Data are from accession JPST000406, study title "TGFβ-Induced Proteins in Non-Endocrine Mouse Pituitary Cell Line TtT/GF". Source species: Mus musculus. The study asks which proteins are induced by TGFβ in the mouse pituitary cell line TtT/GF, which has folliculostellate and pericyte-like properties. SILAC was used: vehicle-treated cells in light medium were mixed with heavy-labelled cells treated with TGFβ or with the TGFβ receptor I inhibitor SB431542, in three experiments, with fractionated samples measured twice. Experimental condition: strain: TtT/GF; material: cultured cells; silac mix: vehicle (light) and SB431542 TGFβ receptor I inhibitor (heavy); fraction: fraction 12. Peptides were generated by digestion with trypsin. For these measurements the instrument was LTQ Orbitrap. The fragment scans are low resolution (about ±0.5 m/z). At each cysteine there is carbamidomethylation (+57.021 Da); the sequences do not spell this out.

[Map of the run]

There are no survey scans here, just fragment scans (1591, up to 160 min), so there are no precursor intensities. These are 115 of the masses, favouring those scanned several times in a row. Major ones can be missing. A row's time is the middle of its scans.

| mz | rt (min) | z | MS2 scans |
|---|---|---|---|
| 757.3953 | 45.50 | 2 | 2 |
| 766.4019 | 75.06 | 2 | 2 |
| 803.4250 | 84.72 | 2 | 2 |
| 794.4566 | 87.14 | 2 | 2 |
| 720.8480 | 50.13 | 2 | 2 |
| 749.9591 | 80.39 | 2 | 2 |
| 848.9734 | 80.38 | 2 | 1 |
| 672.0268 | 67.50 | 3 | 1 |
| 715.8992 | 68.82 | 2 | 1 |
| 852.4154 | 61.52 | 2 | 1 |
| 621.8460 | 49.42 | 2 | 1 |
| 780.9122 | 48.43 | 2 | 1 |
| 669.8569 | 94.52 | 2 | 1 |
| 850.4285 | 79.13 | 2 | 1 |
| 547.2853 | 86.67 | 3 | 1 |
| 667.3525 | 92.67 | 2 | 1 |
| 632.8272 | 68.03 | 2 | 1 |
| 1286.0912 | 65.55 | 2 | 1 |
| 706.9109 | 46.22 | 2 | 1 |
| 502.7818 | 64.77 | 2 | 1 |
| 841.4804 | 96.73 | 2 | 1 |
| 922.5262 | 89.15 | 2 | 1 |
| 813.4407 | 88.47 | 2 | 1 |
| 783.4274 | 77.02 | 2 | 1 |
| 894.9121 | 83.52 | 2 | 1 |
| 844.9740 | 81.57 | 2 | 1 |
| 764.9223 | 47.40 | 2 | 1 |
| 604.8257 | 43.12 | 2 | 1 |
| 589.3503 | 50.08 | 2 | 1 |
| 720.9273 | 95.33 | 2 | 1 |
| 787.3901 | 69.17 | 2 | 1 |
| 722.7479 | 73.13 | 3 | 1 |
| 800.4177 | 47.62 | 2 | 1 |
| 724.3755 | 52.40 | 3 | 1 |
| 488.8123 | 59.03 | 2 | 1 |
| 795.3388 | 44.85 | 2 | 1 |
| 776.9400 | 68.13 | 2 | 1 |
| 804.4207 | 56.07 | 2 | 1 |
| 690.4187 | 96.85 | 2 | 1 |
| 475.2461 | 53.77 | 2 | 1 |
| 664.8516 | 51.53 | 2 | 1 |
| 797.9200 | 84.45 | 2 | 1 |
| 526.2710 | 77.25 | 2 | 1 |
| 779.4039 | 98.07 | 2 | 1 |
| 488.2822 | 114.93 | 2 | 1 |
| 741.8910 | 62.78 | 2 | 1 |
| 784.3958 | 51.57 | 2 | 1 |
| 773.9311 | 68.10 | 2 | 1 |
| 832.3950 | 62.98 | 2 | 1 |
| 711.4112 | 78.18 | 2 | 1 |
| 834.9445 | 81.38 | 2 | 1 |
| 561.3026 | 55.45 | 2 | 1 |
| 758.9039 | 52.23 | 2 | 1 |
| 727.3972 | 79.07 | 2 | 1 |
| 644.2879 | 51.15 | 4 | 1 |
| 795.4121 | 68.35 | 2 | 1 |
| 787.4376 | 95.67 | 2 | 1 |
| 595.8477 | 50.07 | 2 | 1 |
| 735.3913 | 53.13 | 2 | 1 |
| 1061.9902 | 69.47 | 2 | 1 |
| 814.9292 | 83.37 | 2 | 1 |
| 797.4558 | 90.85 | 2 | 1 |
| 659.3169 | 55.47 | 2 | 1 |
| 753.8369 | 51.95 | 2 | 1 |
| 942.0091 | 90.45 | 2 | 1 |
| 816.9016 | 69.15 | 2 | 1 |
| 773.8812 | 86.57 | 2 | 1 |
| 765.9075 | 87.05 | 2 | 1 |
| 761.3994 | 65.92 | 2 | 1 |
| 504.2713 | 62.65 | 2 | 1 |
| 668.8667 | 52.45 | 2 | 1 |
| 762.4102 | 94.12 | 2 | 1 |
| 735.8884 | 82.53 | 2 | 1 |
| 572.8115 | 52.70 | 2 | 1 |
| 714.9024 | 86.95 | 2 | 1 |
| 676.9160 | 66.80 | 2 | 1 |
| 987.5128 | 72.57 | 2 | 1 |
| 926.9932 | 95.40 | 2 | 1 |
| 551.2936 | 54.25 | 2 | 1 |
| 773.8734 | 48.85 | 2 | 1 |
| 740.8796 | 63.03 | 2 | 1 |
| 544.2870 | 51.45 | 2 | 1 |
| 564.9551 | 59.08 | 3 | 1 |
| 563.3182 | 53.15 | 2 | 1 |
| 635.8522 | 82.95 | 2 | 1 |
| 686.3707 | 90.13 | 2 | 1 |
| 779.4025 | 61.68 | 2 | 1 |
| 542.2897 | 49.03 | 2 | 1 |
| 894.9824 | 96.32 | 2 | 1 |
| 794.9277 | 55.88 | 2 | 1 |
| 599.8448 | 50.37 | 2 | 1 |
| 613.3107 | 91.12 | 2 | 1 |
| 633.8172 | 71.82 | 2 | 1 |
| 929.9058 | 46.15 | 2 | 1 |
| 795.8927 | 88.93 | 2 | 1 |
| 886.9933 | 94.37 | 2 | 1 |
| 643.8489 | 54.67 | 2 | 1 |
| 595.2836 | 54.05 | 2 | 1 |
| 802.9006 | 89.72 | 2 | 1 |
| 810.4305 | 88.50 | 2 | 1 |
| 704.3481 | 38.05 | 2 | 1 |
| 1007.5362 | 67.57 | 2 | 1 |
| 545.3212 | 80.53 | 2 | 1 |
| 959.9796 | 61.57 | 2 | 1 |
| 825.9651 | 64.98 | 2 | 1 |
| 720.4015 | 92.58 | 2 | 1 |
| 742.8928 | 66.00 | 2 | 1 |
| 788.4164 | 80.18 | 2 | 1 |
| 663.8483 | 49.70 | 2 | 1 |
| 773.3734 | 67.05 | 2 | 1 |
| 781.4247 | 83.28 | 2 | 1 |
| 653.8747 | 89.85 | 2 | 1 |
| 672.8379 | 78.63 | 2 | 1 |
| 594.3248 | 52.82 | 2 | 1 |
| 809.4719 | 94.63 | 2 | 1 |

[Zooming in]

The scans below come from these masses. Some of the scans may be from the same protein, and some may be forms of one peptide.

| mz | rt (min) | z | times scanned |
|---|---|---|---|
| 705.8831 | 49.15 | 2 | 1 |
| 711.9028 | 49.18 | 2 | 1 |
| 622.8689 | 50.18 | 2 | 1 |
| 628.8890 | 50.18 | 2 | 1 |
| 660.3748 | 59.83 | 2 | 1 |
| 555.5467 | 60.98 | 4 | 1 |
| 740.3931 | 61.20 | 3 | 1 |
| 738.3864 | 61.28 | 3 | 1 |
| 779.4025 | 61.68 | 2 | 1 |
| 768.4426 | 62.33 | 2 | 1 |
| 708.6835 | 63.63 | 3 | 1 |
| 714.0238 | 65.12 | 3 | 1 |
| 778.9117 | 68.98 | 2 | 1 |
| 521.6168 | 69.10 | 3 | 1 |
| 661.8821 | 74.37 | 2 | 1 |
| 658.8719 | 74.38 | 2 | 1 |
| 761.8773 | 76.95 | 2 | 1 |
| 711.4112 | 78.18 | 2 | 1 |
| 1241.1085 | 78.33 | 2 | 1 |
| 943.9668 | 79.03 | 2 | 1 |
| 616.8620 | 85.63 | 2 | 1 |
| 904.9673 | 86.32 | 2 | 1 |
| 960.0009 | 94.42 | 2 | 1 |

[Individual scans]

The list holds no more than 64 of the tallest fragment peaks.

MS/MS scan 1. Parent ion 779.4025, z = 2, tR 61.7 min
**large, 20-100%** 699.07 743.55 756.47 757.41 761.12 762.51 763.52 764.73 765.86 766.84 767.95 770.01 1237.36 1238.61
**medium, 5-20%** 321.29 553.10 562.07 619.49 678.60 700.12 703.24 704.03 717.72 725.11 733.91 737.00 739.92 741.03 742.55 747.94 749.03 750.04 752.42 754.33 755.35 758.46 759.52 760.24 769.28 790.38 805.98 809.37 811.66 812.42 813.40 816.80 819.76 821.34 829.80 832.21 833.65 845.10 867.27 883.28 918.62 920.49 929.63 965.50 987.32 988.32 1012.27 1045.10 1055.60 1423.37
Fragment ions:
* 1237.36 = y10
* 699.07 = y5
* 770.01 = precursor-H2O²⁺
* 619.49 = y10²⁺
* 883.28 = y7
* 1012.27 = y8
* 700.12 = y5+i
* 1423.37 = y12
Match: K[Label:13C(6)]ADPQEAINCLMR[Label:13C(6)]
Match confidence: high, 99%

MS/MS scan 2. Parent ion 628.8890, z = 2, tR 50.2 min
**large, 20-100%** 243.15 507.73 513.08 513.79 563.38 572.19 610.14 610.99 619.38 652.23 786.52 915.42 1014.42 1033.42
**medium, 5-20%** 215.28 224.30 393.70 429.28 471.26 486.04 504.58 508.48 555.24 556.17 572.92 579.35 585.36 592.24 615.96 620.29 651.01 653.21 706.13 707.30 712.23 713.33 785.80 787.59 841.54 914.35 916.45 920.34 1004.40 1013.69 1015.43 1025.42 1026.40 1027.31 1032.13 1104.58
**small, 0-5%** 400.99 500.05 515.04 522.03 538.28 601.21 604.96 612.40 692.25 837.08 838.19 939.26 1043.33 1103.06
Fragment ions:
* 507.73 = y9²⁺
* 652.23 = y6
* 1014.42 = y9
* 915.42 = y8
* 786.52 = y7
* 1033.42 = b9
* 563.38 = y10-H2O²⁺
* 243.15 = b2
* 572.19 = y10²⁺
* 1104.58 = b10
* 653.21 = y6+i
* 224.30 = y2
* 555.24 = y5
* 393.70 = y7²⁺
* 916.45 = y8+i
* 787.59 = y7+i
* 471.26 = b4
* 920.34 = b8
* 538.28 = y5-NH3
Match: IEVEK[Label:13C(6)]PFAIAK[Label:13C(6)]
Match confidence: high, 99%

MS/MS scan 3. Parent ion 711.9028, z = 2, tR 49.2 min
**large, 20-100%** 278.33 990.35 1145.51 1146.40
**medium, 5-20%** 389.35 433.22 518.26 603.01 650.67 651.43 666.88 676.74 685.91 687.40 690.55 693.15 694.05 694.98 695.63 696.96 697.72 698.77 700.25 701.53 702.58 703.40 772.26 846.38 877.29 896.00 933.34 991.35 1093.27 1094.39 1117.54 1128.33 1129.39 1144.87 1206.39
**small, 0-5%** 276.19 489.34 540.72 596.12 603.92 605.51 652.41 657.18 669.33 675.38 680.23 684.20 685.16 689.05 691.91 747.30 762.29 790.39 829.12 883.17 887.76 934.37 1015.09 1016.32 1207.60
Fragment ions:
* 1145.51 = b10
* 1146.40 = b10+i
* 278.33 = y2
* 990.35 = y8
* 772.26 = b7
* 651.43 = y5
* 991.35 = y8+i
* 1117.54 = a10
* 433.22 = b4
* 605.51 = y10²⁺
* 762.29 = y6-H2O
* 652.41 = y5+i
Match: VNGR[Label:13C(6)]PLEMIEPR[Label:13C(6)]
Match confidence: low, 40%

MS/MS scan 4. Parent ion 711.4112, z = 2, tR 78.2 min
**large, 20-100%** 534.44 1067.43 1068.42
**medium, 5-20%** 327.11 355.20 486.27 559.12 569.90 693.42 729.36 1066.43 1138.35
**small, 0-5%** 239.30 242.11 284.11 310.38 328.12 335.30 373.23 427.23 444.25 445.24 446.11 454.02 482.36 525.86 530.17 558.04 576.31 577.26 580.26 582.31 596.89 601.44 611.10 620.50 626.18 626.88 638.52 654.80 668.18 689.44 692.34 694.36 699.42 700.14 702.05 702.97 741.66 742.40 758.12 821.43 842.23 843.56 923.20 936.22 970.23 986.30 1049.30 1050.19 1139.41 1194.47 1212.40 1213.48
Fragment ions:
* 1067.43 = y9
* 1068.42 = y9+i
* 534.44 = y9²⁺
* 693.42 = b7
* 569.90 = y10²⁺
* 327.11 = a4
* 486.27 = y4
* 729.36 = y6
* 284.11 = b3
* 694.36 = b7+i
* 601.44 = y5
Match: LGLAPQIQDLYGK[Label:13C(6)]
Match confidence: high, 99%

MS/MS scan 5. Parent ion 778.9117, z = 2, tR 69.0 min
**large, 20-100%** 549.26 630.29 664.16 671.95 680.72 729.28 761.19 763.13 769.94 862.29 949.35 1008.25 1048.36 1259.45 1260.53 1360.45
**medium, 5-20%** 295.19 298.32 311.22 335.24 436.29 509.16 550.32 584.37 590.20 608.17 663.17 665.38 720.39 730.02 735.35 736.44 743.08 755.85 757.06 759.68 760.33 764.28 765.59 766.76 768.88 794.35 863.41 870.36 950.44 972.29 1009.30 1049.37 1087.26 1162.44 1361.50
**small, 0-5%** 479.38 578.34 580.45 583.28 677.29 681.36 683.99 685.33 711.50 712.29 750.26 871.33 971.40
Fragment ions:
* 671.95 = y12-H2O²⁺
* 949.35 = y8
* 1259.45 = y11
* 630.29 = y11²⁺
* 549.26 = y4
* 763.13 = y6
* 1008.25 = b10
* 664.16 = y5
* 1048.36 = y9
* 680.72 = y12²⁺
* 729.28 = y13²⁺
* 862.29 = y7
* 769.94 = precursor-H2O²⁺
* 1260.53 = y11+i
* 1360.45 = y12
* 950.44 = y8+i
* 1162.44 = y10
* 720.39 = y13-H2O²⁺
* 764.28 = y6+i
* 1049.37 = y9+i
* 1009.30 = b10+i
* 590.20 = b6-H2O
* 1361.50 = y12+i
* 509.16 = b5
* 550.32 = y4+i
* 794.35 = b8
* 608.17 = b6
* 863.41 = y7+i
* 677.29 = b7-H2O
Match: VPTPNVSVVDLTCR
Match confidence: high, 99%

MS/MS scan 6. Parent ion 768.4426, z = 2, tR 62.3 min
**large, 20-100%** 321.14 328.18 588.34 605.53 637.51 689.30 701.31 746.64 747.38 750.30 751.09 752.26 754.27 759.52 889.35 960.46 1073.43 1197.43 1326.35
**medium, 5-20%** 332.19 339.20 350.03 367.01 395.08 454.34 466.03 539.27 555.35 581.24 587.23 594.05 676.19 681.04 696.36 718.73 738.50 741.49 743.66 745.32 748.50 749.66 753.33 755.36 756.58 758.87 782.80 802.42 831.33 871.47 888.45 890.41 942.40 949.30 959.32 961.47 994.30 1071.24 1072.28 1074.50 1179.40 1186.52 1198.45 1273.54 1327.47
Fragment ions:
* 960.46 = y9
* 889.35 = y8
* 1073.43 = y10
* 637.51 = y12²⁺
* 1197.43 = b11
* 759.52 = precursor-H2O²⁺
* 588.34 = y5
* 701.31 = y6
* 321.14 = y3-H2O
* 802.42 = y7
* 961.47 = y9+i
* 1273.54 = y12
* 1074.50 = y10+i
* 454.34 = y4
* 890.41 = y8+i
* 339.20 = y3
* 942.40 = y9-H2O
* 1198.45 = b11+i
* 332.19 = b3-H2O
* 1186.52 = y11
* 350.03 = b3
Match: VYSILASTLK[Label:13C(6)]DEGK[Label:13C(6)]
Match confidence: high, 99%

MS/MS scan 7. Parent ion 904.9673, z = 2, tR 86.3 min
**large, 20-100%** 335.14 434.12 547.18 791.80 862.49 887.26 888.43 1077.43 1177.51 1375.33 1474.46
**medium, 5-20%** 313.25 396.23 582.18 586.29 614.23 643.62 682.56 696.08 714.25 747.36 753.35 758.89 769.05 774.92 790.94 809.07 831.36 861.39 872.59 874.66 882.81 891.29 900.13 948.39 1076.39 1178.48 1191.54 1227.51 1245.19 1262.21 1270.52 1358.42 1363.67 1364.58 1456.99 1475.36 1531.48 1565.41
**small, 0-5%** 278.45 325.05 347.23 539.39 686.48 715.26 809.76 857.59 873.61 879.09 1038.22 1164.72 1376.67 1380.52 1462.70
Fragment ions:
* 1474.46 = b13
* 335.14 = y3
* 1375.33 = b12
* 434.12 = y4
* 547.18 = y5
* 1177.51 = y11
* 861.39 = y8
* 1531.48 = b14
* 1363.67 = y12
* 1262.21 = b11
* 1475.36 = b13+i
* 1364.58 = y12+i
* 682.56 = y12²⁺
* 614.23 = b5-H2O
* 891.29 = b7
* 747.36 = y7
* 1358.42 = b12-NH3
* 1178.48 = y11+i
* 948.39 = b8
* 1191.54 = b10
* 1462.70 = y13
* 347.23 = b3
Match: AFQVWCVGNEALVGPR[Label:13C(6)]
Match confidence: high, 99%

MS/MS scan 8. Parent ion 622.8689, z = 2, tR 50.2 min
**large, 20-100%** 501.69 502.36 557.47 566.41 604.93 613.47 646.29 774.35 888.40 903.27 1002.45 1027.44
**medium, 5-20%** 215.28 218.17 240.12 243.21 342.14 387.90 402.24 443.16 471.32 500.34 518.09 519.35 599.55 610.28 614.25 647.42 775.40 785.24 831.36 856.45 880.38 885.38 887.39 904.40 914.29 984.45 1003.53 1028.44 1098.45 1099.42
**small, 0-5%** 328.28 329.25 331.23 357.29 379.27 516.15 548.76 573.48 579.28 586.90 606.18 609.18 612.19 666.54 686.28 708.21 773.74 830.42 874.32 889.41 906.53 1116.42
Compared with scan 2, the neutral mass is about 12.04 Da lighter. The peaks in common include that scan's b2 and b4. Shifted by that mass, divided by the ion's charge: scan 2's y7 to 774.35, y7²⁺ to 387.90, y8 to 903.27, y9 to 1002.45, y9²⁺ to 501.69.
Fragment ions:
* 501.69 = y9²⁺
* 646.29 = y6
* 774.35 = y7
* 1002.45 = y9
* 903.27 = y8
* 566.41 = y10²⁺
* 1027.44 = b9
* 243.21 = b2
* 1003.53 = y9+i
* 647.42 = y6+i
* 775.40 = y7+i
* 1098.45 = b10
* 914.29 = b8
* 387.90 = y7²⁺
* 471.32 = b4
* 904.40 = y8+i
* 1099.42 = b10+i
* 885.38 = y8-H2O
* 218.17 = y2
* 342.14 = b3
* 1028.44 = b9+i
* 402.24 = y4
* 984.45 = y9-H2O
* 331.23 = y3
Match: IEVEKPFAIAK
Match confidence: high, 99%

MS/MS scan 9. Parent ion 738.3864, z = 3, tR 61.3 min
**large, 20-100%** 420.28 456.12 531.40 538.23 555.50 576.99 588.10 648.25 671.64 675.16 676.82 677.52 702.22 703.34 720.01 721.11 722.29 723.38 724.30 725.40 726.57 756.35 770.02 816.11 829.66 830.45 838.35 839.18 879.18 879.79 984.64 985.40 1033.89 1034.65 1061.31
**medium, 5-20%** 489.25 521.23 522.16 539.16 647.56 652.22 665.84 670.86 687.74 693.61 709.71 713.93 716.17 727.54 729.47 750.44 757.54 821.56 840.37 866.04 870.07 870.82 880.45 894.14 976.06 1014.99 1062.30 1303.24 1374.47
Fragment ions:
* 726.57 = y13²⁺
* 879.79 = b16²⁺
* 984.64 = b18²⁺
* 829.66 = b15²⁺
* 576.99 = y10²⁺
* 456.12 = y4
* 702.22 = y6
* 839.18 = y7
* 676.82 = y18³⁺
* 838.35 = y15²⁺
* 770.02 = y14²⁺
* 1061.31 = b10
* 1033.89 = b19²⁺
* 420.28 = y7²⁺
* 538.23 = b5 or y5-NH3
* 531.40 = b10²⁺
* 756.35 = b14²⁺
* 703.34 = y6+i
* 675.16 = b6
* 588.10 = b11²⁺
* 1062.30 = b10+i
* 1014.99 = y18²⁺
* 687.74 = b13²⁺
* 652.22 = b12²⁺
* 840.37 = y7+i
* 1303.24 = b12
* 1374.47 = b13
Match: AISHEHSPSDLEAHFVPLVK
Match confidence: high, 99%

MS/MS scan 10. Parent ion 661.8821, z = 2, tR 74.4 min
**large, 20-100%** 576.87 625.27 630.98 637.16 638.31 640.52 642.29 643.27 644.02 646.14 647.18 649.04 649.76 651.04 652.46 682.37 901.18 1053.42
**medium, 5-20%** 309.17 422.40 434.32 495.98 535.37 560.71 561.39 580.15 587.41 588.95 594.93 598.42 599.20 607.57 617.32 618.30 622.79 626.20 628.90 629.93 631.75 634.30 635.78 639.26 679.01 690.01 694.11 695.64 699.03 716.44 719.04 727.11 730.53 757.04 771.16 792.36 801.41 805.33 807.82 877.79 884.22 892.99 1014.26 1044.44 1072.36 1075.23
Fragment ions:
* 652.46 = precursor-H2O²⁺
* 576.87 = y9²⁺
* 682.37 = y5
* 1053.42 = y8
* 535.37 = y4
* 309.17 = y2
Match: GIVNEQFLLQR[Label:13C(6)]
Match confidence: high, 99%

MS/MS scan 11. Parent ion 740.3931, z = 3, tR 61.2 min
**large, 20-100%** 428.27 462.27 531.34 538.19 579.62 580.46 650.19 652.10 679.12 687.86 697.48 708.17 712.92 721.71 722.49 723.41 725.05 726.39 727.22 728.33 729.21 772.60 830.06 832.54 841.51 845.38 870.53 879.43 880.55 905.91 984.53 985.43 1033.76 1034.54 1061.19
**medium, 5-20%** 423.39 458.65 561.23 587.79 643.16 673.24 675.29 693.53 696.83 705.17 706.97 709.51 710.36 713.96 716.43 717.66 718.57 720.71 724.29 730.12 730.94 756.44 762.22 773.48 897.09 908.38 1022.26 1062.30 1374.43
Relative to scan 9, this peptide measures about 6.02 Da heavier. Shared peaks include scan 9's b12²⁺, b13, b13²⁺, b14²⁺, b15²⁺, b16²⁺, b18²⁺ and b19²⁺. Shifted by that mass, divided by the ion's charge: scan 9's y4 to 462.27, y6 to 708.17, y7 to 845.38, y10²⁺ to 579.62, y13²⁺ to 729.21.
Fragment ions:
* 879.43 = b16²⁺
* 830.06 = b15²⁺
* 984.53 = b18²⁺
* 708.17 = y6
* 579.62 = y10²⁺
* 841.51 = y15²⁺
* 729.21 = y13²⁺
* 687.86 = b13²⁺
* 462.27 = y4
* 772.60 = y14²⁺
* 650.19 = y17³⁺
* 1061.19 = b10
* 1033.76 = b19²⁺
* 652.10 = b12²⁺
* 845.38 = y7
* 538.19 = b5
* 905.91 = y16²⁺
* 531.34 = b10²⁺
* 675.29 = b6
* 458.65 = y8²⁺ or b13³⁺
* 561.23 = y5
* 756.44 = b14²⁺
* 762.22 = b7
* 1062.30 = b10+i
* 643.16 = b12-H2O²⁺
* 1374.43 = b13
* 587.79 = b11²⁺
Match: AISHEHSPSDLEAHFVPLVK[Label:13C(6)]
Match confidence: high, 99%

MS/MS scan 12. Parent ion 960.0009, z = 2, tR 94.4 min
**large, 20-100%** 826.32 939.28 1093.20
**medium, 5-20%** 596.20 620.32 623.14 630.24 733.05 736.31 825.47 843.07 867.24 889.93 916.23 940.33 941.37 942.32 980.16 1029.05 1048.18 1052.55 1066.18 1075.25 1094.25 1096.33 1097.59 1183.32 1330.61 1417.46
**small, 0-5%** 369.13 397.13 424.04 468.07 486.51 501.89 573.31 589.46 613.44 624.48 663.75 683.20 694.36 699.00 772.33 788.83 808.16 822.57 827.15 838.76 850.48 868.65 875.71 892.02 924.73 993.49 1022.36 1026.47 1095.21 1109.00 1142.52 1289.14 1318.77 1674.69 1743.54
Fragment ions:
* 826.32 = y8
* 1093.20 = b9
* 939.28 = y9
* 867.24 = b7
* 1330.61 = y12
* 980.16 = b8
* 1183.32 = y11
* 1052.55 = y10
* 1417.46 = b13
* 630.24 = y6
* 1094.25 = b9+i
* 736.31 = b6
* 940.33 = y9+i
* 573.31 = y5
* 827.15 = y8+i
* 397.13 = y3-H2O
Match: LAM[Oxidation]QEFMILPVGASSFR[Label:13C(6)]
Match confidence: high, 99%

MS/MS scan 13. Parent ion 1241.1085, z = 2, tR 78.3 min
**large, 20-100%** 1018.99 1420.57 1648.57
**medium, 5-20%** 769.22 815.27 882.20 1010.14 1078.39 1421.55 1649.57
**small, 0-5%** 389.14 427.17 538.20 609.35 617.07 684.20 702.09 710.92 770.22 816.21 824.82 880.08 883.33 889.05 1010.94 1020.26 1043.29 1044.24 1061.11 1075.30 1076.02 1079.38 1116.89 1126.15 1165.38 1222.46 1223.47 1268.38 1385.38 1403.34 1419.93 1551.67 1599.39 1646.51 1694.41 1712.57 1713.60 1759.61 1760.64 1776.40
Fragment ions:
* 1018.99 = y19²⁺
* 1648.57 = y16
* 1420.57 = y14
* 1649.57 = y16+i
* 1078.39 = y10
* 1421.55 = y14+i
* 815.27 = b7-H2O
* 882.20 = y8
* 769.22 = y7
* 1165.38 = y11
* 1043.29 = b9-H2O
* 1075.30 = y20²⁺
* 1126.15 = y21²⁺
* 1712.57 = b16
* 824.82 = y16²⁺
* 1759.61 = y17-NH3
* 1079.38 = y10+i
* 770.22 = y7+i
* 1760.64 = y17-NH3+i
* 1713.60 = b16+i
* 883.33 = y8+i
Match: VMTIPYQPMPASSPVICAGGQDR[Label:13C(6)]
Match confidence: high, 99%

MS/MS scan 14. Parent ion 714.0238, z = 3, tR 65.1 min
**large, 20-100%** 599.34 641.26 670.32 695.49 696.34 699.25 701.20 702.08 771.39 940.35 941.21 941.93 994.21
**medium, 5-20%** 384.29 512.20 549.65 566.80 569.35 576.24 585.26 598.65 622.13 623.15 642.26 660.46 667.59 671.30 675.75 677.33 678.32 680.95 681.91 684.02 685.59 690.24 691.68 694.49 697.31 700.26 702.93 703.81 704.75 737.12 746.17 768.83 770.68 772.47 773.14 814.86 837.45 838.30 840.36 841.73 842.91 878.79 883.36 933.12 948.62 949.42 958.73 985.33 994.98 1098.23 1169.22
Fragment ions:
* 941.93 = y17²⁺
* 771.39 = b15²⁺
* 994.21 = b19²⁺
* 599.34 = y5
* 940.35 = b9
* 569.35 = b6
* 814.86 = b16²⁺
* 384.29 = y3
* 512.20 = y4
* 585.26 = b12²⁺
* 576.24 = b12-H2O²⁺
* 878.79 = b17²⁺
* 840.36 = y7
* 842.91 = y15²⁺
* 549.65 = b11²⁺
Match: ASVPTIQDQASAMQLSQCAK[Label:13C(6)]
Match confidence: high, 99%

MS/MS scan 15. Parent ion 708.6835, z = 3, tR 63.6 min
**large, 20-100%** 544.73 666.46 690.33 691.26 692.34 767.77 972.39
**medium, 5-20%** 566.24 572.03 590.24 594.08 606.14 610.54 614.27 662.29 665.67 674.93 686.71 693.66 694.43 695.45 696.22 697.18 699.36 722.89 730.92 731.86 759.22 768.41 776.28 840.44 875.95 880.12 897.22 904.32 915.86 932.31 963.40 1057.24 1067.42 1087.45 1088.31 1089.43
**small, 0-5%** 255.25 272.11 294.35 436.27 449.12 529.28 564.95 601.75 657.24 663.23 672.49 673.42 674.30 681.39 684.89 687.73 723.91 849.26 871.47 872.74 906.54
Fragment ions:
* 972.39 = b17²⁺
* 767.77 = y13²⁺
* 662.29 = y6
* 665.67 = b11-H2O²⁺
* 590.24 = b5
* 915.86 = b16²⁺
* 722.89 = b12-H2O²⁺
* 776.28 = y7
* 731.86 = b12²⁺
* 880.12 = b15²⁺
* 897.22 = b8
* 963.40 = b17-H2O²⁺
* 904.32 = y8
* 674.93 = b11²⁺
* 1067.42 = y9
* 614.27 = y10²⁺
* 529.28 = b9²⁺
* 849.26 = y14²⁺
* 436.27 = y4
* 449.12 = b8²⁺
* 663.23 = y6+i
Match: HTTSYPPLCYQNPEAALR[Label:13C(6)]
Match confidence: high, 99%

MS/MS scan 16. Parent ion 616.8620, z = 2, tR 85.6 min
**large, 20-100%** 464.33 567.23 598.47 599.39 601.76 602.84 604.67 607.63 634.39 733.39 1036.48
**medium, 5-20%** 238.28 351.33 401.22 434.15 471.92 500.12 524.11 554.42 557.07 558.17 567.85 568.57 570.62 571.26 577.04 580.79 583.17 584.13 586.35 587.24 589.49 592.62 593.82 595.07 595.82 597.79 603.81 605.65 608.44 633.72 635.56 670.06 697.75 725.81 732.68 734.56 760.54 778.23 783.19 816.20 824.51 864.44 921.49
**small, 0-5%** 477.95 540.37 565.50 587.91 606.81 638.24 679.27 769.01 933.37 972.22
Fragment ions:
* 607.63 = precursor-H2O²⁺
* 567.23 = y11²⁺
* 634.39 = y6
* 733.39 = y7
* 1036.48 = y10
* 464.33 = y4
* 921.49 = y9
* 500.12 = b5
* 635.56 = y6+i
* 571.26 = a6
* 734.56 = y7+i
* 638.24 = b7-H2O
Match: VPDGMVGLIIGR[Label:13C(6)]
Match confidence: high, 99%

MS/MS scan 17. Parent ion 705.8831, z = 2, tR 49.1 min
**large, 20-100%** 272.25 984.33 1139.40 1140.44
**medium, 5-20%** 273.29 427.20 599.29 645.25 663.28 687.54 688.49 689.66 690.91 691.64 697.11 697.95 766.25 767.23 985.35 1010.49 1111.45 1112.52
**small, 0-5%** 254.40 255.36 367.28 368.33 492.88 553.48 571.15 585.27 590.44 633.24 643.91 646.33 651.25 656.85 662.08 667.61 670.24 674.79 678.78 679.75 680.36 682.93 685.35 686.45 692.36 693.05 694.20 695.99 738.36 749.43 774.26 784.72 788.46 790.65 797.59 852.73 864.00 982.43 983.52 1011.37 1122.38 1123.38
Fragment ions:
* 1139.40 = b10
* 272.25 = y2
* 984.33 = y8
* 645.25 = y5
* 766.25 = b7
* 985.35 = y8+i
* 427.20 = b4
* 1111.45 = a10
* 1010.49 = b9
* 599.29 = y10²⁺
* 767.23 = b7+i
* 646.33 = y5+i
* 1011.37 = b9+i
* 774.26 = y6
Match: VNGRPLEMIEPR
Match confidence: high, 99%

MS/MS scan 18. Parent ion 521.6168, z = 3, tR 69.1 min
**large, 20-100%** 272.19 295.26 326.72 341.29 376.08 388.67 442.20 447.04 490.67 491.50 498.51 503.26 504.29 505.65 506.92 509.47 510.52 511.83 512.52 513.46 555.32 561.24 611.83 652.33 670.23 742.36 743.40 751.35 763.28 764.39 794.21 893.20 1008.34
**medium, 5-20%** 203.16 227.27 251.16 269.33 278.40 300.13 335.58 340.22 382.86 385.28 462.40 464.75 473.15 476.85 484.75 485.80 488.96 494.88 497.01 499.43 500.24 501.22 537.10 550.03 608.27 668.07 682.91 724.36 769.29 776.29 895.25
Against scan 5, this peptide measures about 6.02 Da heavier. Recurring here: that scan's b6, b8 and b10. Moved by the same mass: that scan's y4 to 555.32, y5 to 670.23, y6 to 769.29.
Fragment ions:
* 794.21 = b8
* 442.20 = y3
* 670.23 = y5
* 447.04 = b9²⁺
* 611.83 = b12²⁺
* 561.24 = b11²⁺
* 1008.34 = b10
* 341.29 = y2
* 555.32 = y4
* 388.67 = b8-H2O²⁺
* 751.35 = y6-H2O
* 335.58 = y5²⁺
* 385.28 = y6²⁺
* 769.29 = y6
* 608.27 = b6
* 682.91 = b13-H2O²⁺
Match: VPTPNVSVVDLTCR[Label:13C(6)]
Match confidence: high, 99%

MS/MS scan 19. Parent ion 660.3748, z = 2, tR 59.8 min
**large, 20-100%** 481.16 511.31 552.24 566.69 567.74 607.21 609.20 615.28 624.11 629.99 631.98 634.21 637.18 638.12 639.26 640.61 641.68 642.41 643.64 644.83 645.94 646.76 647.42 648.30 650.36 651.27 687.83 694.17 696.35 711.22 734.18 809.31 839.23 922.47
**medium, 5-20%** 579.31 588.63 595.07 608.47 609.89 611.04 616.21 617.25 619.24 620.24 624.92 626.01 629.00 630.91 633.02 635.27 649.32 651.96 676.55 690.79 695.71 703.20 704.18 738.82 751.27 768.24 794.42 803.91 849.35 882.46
Fragment ions:
* 696.35 = y7
* 609.20 = y6
* 922.47 = y9
* 567.74 = y11²⁺
* 809.31 = y8
* 711.22 = b7
* 481.16 = y4
* 552.24 = y5
* 511.31 = b5
* 768.24 = b8
Match: ANLVLLSGANEGR[Label:13C(6)]
Match confidence: high, 99%

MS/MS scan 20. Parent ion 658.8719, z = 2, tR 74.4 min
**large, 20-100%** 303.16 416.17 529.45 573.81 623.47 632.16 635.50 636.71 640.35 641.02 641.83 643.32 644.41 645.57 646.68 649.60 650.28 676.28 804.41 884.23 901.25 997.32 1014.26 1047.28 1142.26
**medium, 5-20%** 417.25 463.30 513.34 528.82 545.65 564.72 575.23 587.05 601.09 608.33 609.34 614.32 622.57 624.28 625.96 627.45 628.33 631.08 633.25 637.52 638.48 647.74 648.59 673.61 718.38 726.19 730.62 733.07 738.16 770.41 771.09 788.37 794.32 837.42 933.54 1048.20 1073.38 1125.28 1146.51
Against scan 10, this peptide measures about 6.02 Da lighter. Shifted by that mass, divided by the ion's charge: scan 10's y2 to 303.16, y4 to 529.45, y5 to 676.28, y8 to 1047.28, y9²⁺ to 573.81.
Fragment ions:
* 641.02 = b6
* 416.17 = y3
* 649.60 = precursor-H2O²⁺
* 573.81 = y9²⁺
* 901.25 = b8
* 1047.28 = y8
* 676.28 = y5
* 1014.26 = b9
* 303.16 = y2
* 804.41 = y6
* 529.45 = y4
* 1142.26 = b10
* 641.83 = b6+i
* 997.32 = b9-NH3
* 788.37 = b7
* 933.54 = y7
* 417.25 = y3+i
* 1146.51 = y9
* 1048.20 = y8+i
Match: GIVNEQFLLQR
Match confidence: high, 99%

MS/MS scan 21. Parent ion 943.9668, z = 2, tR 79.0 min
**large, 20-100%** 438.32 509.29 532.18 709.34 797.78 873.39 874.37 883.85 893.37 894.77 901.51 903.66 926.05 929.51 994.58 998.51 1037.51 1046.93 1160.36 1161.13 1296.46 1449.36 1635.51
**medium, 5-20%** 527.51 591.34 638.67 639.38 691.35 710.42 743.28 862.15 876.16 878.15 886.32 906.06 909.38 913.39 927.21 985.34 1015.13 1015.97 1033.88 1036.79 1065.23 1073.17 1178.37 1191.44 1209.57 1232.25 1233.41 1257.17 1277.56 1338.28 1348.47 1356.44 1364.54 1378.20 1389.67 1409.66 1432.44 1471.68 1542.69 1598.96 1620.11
Fragment ions:
* 709.34 = y6
* 1449.36 = b14
* 1635.51 = b15
* 893.37 = b8 or y8
* 509.29 = y4
* 1160.36 = b11-H2O
* 1296.46 = y12
* 994.58 = y9
* 438.32 = y3
* 1209.57 = y11
* 591.34 = b5
* 1178.37 = b11
* 691.35 = y6-H2O
* 710.42 = y6+i
* 1409.66 = y13
Match: AVCM[Oxidation]LSNTTAIAEAWAR[Label:13C(6)]
Match confidence: high, 99%

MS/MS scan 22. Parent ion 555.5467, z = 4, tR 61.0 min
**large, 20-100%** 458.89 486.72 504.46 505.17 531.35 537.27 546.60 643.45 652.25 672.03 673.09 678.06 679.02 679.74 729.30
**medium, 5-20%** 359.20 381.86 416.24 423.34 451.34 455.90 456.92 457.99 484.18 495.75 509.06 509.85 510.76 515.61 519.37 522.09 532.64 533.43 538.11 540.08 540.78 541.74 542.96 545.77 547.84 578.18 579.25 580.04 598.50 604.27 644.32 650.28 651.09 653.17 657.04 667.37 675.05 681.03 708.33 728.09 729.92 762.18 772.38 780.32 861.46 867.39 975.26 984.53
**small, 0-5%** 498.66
Same neutral mass as scan 11, at another charge and at about the same time. Recurring here: that scan's b10²⁺, b12²⁺, b18²⁺, y6, y10²⁺, y13²⁺ and y17³⁺.
Fragment ions:
* 679.02 = y18³⁺ or b13-H2O²⁺
* 458.89 = y8²⁺ or b13³⁺
* 729.30 = y13²⁺
* 643.45 = b12-H2O²⁺
* 652.25 = b12²⁺
* 531.35 = b10²⁺
* 486.72 = y13³⁺
* 672.03 = y12-H2O²⁺
* 381.86 = b7²⁺
* 580.04 = y10²⁺
* 650.28 = y17³⁺
* 423.34 = y7²⁺
* 984.53 = b18²⁺
* 681.03 = y12²⁺
* 708.33 = y6
Match: AISHEHSPSDLEAHFVPLVK[Label:13C(6)]
Match confidence: high, 99%

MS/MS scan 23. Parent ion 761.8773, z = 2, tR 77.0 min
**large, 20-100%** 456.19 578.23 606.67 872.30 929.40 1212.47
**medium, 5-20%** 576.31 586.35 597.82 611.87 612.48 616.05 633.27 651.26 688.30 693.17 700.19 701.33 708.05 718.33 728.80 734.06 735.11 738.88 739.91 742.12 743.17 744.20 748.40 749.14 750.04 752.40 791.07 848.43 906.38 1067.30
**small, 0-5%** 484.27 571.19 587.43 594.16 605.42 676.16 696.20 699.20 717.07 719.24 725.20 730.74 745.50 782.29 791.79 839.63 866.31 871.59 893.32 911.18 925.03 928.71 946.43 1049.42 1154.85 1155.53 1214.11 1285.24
Fragment ions:
* 606.67 = y12²⁺
* 929.40 = y9
* 872.30 = y8
* 578.23 = y11²⁺
* 1212.47 = y12
* 456.19 = y4
* 1067.30 = b10
* 612.48 = y6
* 748.40 = b7
* 651.26 = b6
* 633.27 = b6-H2O
* 576.31 = b5-H2O
* 1155.53 = y11
* 594.16 = b5
* 1049.42 = b10-H2O
* 893.32 = b8-H2O
* 911.18 = b8
Match: FYGPEGPYGVFAGR[Label:13C(6)]
Match confidence: high, 99%

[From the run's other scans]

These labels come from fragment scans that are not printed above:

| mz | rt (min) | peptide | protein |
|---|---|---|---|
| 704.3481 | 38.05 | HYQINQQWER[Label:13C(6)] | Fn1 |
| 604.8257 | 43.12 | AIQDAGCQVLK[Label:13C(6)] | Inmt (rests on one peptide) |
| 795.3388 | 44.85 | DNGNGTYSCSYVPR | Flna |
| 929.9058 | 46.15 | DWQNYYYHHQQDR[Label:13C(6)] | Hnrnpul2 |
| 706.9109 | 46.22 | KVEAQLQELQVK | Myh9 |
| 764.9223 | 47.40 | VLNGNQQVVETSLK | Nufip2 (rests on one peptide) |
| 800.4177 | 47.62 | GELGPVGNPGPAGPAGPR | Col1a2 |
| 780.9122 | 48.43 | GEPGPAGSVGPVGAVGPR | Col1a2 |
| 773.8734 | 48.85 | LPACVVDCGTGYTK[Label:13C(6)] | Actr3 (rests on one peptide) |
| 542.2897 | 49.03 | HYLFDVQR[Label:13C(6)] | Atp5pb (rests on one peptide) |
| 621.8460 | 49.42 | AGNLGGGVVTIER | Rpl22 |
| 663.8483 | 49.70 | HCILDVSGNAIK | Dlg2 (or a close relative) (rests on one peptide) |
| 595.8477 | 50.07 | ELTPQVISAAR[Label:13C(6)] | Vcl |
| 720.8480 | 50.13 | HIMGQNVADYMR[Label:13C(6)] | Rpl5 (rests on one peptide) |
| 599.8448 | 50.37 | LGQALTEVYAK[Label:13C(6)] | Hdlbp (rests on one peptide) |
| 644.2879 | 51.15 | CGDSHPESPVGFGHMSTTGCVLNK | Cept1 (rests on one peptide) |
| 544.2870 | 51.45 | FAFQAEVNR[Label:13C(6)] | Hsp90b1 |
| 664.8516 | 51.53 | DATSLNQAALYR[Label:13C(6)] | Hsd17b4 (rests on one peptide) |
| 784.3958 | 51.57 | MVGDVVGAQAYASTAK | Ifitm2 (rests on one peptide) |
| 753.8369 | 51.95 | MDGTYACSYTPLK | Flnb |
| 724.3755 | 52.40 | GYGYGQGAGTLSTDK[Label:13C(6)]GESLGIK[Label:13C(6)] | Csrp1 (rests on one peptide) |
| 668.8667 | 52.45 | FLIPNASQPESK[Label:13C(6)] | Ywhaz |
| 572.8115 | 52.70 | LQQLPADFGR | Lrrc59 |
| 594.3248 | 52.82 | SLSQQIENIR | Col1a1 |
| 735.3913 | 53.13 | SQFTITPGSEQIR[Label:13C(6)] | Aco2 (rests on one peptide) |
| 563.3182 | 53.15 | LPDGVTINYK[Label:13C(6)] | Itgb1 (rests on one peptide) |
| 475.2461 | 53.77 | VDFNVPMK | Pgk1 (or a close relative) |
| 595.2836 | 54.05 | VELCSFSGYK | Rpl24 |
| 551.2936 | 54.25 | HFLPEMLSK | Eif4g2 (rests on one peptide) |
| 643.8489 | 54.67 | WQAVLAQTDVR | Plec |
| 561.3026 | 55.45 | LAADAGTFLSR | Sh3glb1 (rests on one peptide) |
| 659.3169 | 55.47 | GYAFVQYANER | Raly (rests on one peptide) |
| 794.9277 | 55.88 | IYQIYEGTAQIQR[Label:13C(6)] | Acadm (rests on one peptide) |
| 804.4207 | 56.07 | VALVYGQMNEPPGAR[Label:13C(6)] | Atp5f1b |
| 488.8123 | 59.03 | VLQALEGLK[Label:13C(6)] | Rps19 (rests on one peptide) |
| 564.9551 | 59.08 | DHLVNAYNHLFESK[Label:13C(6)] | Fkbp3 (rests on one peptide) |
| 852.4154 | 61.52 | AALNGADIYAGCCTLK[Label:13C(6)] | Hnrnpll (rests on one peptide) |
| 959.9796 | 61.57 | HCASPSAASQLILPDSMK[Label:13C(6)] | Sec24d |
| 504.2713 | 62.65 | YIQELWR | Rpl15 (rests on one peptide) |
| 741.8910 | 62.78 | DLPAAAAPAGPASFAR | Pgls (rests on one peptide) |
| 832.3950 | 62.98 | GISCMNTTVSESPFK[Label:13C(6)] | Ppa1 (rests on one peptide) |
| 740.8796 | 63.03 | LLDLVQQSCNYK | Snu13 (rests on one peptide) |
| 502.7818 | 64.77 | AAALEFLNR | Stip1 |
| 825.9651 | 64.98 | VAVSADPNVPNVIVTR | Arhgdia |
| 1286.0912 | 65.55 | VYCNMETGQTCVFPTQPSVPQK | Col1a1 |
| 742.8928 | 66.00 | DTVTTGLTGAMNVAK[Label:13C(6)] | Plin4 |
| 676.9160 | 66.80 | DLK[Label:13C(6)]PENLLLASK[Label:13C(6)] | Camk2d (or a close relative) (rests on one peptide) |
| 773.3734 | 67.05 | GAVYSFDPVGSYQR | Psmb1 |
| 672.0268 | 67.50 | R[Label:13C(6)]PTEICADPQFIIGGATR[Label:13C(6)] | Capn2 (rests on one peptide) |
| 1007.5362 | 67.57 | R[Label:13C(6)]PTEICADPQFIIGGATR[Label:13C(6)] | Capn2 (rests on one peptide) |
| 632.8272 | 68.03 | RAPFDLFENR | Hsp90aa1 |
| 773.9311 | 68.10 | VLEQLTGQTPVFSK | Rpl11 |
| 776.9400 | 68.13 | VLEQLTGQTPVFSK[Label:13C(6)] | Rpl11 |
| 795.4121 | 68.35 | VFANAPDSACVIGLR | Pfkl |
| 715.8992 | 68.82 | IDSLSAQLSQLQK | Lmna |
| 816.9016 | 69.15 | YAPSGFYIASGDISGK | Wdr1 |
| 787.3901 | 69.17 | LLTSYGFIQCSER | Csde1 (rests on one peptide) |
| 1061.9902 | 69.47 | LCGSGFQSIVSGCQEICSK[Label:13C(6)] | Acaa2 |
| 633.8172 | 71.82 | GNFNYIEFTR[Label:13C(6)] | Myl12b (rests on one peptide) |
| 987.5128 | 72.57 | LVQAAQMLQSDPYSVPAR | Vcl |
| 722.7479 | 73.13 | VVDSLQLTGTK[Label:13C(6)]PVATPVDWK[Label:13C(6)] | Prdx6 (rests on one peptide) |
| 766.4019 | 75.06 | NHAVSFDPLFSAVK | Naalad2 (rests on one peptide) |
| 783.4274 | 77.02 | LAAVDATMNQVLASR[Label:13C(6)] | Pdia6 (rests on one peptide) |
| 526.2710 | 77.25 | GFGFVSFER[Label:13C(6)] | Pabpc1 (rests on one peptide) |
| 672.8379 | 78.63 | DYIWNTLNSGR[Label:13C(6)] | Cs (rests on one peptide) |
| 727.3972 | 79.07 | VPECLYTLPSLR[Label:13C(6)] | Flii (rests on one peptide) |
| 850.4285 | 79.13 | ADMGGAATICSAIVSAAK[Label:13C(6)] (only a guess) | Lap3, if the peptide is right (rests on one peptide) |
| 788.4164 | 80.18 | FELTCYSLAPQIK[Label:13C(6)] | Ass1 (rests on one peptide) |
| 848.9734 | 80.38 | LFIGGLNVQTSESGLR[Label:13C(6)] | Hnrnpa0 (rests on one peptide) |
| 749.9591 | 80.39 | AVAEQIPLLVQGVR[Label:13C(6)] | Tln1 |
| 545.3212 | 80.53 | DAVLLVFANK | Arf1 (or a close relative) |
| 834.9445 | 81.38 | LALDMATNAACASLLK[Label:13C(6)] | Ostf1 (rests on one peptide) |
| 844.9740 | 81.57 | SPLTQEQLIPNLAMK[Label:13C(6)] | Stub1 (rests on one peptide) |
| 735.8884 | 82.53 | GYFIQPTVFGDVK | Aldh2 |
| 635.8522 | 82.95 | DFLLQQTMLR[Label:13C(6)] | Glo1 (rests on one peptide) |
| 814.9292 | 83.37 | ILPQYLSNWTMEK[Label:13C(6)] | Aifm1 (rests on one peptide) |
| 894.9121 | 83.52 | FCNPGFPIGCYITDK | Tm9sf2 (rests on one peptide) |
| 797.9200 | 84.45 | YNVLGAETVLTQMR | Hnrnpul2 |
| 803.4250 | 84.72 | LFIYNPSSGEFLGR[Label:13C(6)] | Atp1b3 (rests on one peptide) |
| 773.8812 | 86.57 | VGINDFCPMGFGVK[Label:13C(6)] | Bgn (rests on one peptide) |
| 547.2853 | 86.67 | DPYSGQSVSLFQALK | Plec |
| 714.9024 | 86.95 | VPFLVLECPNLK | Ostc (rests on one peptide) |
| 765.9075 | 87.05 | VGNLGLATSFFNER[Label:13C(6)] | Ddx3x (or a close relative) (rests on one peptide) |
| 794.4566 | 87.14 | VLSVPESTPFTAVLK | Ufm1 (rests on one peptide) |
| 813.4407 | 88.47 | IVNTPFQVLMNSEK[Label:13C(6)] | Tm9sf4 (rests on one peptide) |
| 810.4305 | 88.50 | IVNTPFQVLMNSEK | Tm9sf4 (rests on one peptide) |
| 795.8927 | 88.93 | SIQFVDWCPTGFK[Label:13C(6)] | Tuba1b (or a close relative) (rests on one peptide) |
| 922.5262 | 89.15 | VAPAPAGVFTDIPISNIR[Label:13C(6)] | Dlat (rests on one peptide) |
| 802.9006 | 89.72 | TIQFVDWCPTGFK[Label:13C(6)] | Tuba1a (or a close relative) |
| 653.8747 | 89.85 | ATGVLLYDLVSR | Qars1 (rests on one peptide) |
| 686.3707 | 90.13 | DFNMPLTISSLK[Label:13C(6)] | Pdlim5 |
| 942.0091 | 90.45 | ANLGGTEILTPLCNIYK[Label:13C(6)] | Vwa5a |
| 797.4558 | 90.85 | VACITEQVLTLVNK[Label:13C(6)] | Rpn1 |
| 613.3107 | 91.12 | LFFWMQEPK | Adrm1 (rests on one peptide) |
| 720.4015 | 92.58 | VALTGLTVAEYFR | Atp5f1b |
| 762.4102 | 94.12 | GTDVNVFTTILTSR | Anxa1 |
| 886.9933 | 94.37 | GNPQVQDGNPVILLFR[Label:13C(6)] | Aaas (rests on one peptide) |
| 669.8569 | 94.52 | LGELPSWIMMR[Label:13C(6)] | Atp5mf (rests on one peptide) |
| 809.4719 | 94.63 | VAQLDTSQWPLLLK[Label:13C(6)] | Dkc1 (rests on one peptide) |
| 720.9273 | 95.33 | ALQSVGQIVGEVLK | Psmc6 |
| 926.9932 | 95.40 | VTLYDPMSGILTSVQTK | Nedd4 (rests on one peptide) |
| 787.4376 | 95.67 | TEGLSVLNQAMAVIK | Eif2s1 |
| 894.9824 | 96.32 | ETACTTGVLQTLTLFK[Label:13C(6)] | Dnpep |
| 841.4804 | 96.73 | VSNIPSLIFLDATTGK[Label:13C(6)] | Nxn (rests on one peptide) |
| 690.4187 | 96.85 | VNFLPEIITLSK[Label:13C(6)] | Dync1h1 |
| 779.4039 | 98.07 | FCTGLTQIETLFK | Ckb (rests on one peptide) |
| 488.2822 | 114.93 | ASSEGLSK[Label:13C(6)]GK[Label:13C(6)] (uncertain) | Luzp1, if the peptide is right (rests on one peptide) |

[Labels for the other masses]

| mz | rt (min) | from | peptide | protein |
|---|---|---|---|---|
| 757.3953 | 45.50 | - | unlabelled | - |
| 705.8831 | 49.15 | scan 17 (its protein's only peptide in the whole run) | VNGRPLEMIEPR | Rps16 (rests on one peptide) |
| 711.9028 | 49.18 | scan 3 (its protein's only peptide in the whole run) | VNGR[Label:13C(6)]PLEMIEPR[Label:13C(6)] (only a guess) | Rps16, if the peptide is right (rests on one peptide) |
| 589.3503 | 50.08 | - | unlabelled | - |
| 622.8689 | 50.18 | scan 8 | IEVEKPFAIAK | Ppib |
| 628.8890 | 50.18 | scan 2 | IEVEK[Label:13C(6)]PFAIAK[Label:13C(6)] | Ppib |
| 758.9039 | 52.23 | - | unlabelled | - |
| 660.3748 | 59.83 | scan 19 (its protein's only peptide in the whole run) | ANLVLLSGANEGR[Label:13C(6)] | Nrdc (rests on one peptide) |
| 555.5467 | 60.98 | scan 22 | AISHEHSPSDLEAHFVPLVK[Label:13C(6)] | Ppp2r1a |
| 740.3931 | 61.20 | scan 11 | AISHEHSPSDLEAHFVPLVK[Label:13C(6)] | Ppp2r1a |
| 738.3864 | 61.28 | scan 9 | AISHEHSPSDLEAHFVPLVK | Ppp2r1a |
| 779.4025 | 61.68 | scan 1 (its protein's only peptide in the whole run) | K[Label:13C(6)]ADPQEAINCLMR[Label:13C(6)] | Napa (rests on one peptide) |
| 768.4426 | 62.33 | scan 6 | VYSILASTLK[Label:13C(6)]DEGK[Label:13C(6)] | Wdr1 |
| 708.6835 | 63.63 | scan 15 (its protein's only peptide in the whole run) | HTTSYPPLCYQNPEAALR[Label:13C(6)] | Ces1 (rests on one peptide) |
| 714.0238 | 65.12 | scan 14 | ASVPTIQDQASAMQLSQCAK[Label:13C(6)] | Tln1 |
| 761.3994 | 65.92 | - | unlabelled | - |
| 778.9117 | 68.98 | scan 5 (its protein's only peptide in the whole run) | VPTPNVSVVDLTCR | Gapdh (or a close relative) (rests on one peptide) |
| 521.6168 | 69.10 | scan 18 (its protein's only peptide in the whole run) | VPTPNVSVVDLTCR[Label:13C(6)] | Gapdh (or a close relative) (rests on one peptide) |
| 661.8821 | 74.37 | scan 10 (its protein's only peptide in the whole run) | GIVNEQFLLQR[Label:13C(6)] | Acadvl (rests on one peptide) |
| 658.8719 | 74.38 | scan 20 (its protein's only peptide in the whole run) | GIVNEQFLLQR | Acadvl (rests on one peptide) |
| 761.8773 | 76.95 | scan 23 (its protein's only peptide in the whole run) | FYGPEGPYGVFAGR[Label:13C(6)] | Pgrmc1 (rests on one peptide) |
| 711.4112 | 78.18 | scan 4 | LGLAPQIQDLYGK[Label:13C(6)] | Iqgap1 |
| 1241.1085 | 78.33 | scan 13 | VMTIPYQPMPASSPVICAGGQDR[Label:13C(6)] | Pcbp1 |
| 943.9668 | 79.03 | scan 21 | AVCM[Oxidation]LSNTTAIAEAWAR[Label:13C(6)] | Tuba1a (or a close relative) |
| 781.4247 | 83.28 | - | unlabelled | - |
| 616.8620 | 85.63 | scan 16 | VPDGMVGLIIGR[Label:13C(6)] | Khsrp |
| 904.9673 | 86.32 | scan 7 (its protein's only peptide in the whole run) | AFQVWCVGNEALVGPR[Label:13C(6)] | Hsd17b12 (rests on one peptide) |
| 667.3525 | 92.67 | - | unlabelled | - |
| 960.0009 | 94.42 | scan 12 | LAM[Oxidation]QEFMILPVGASSFR[Label:13C(6)] | Eno1 |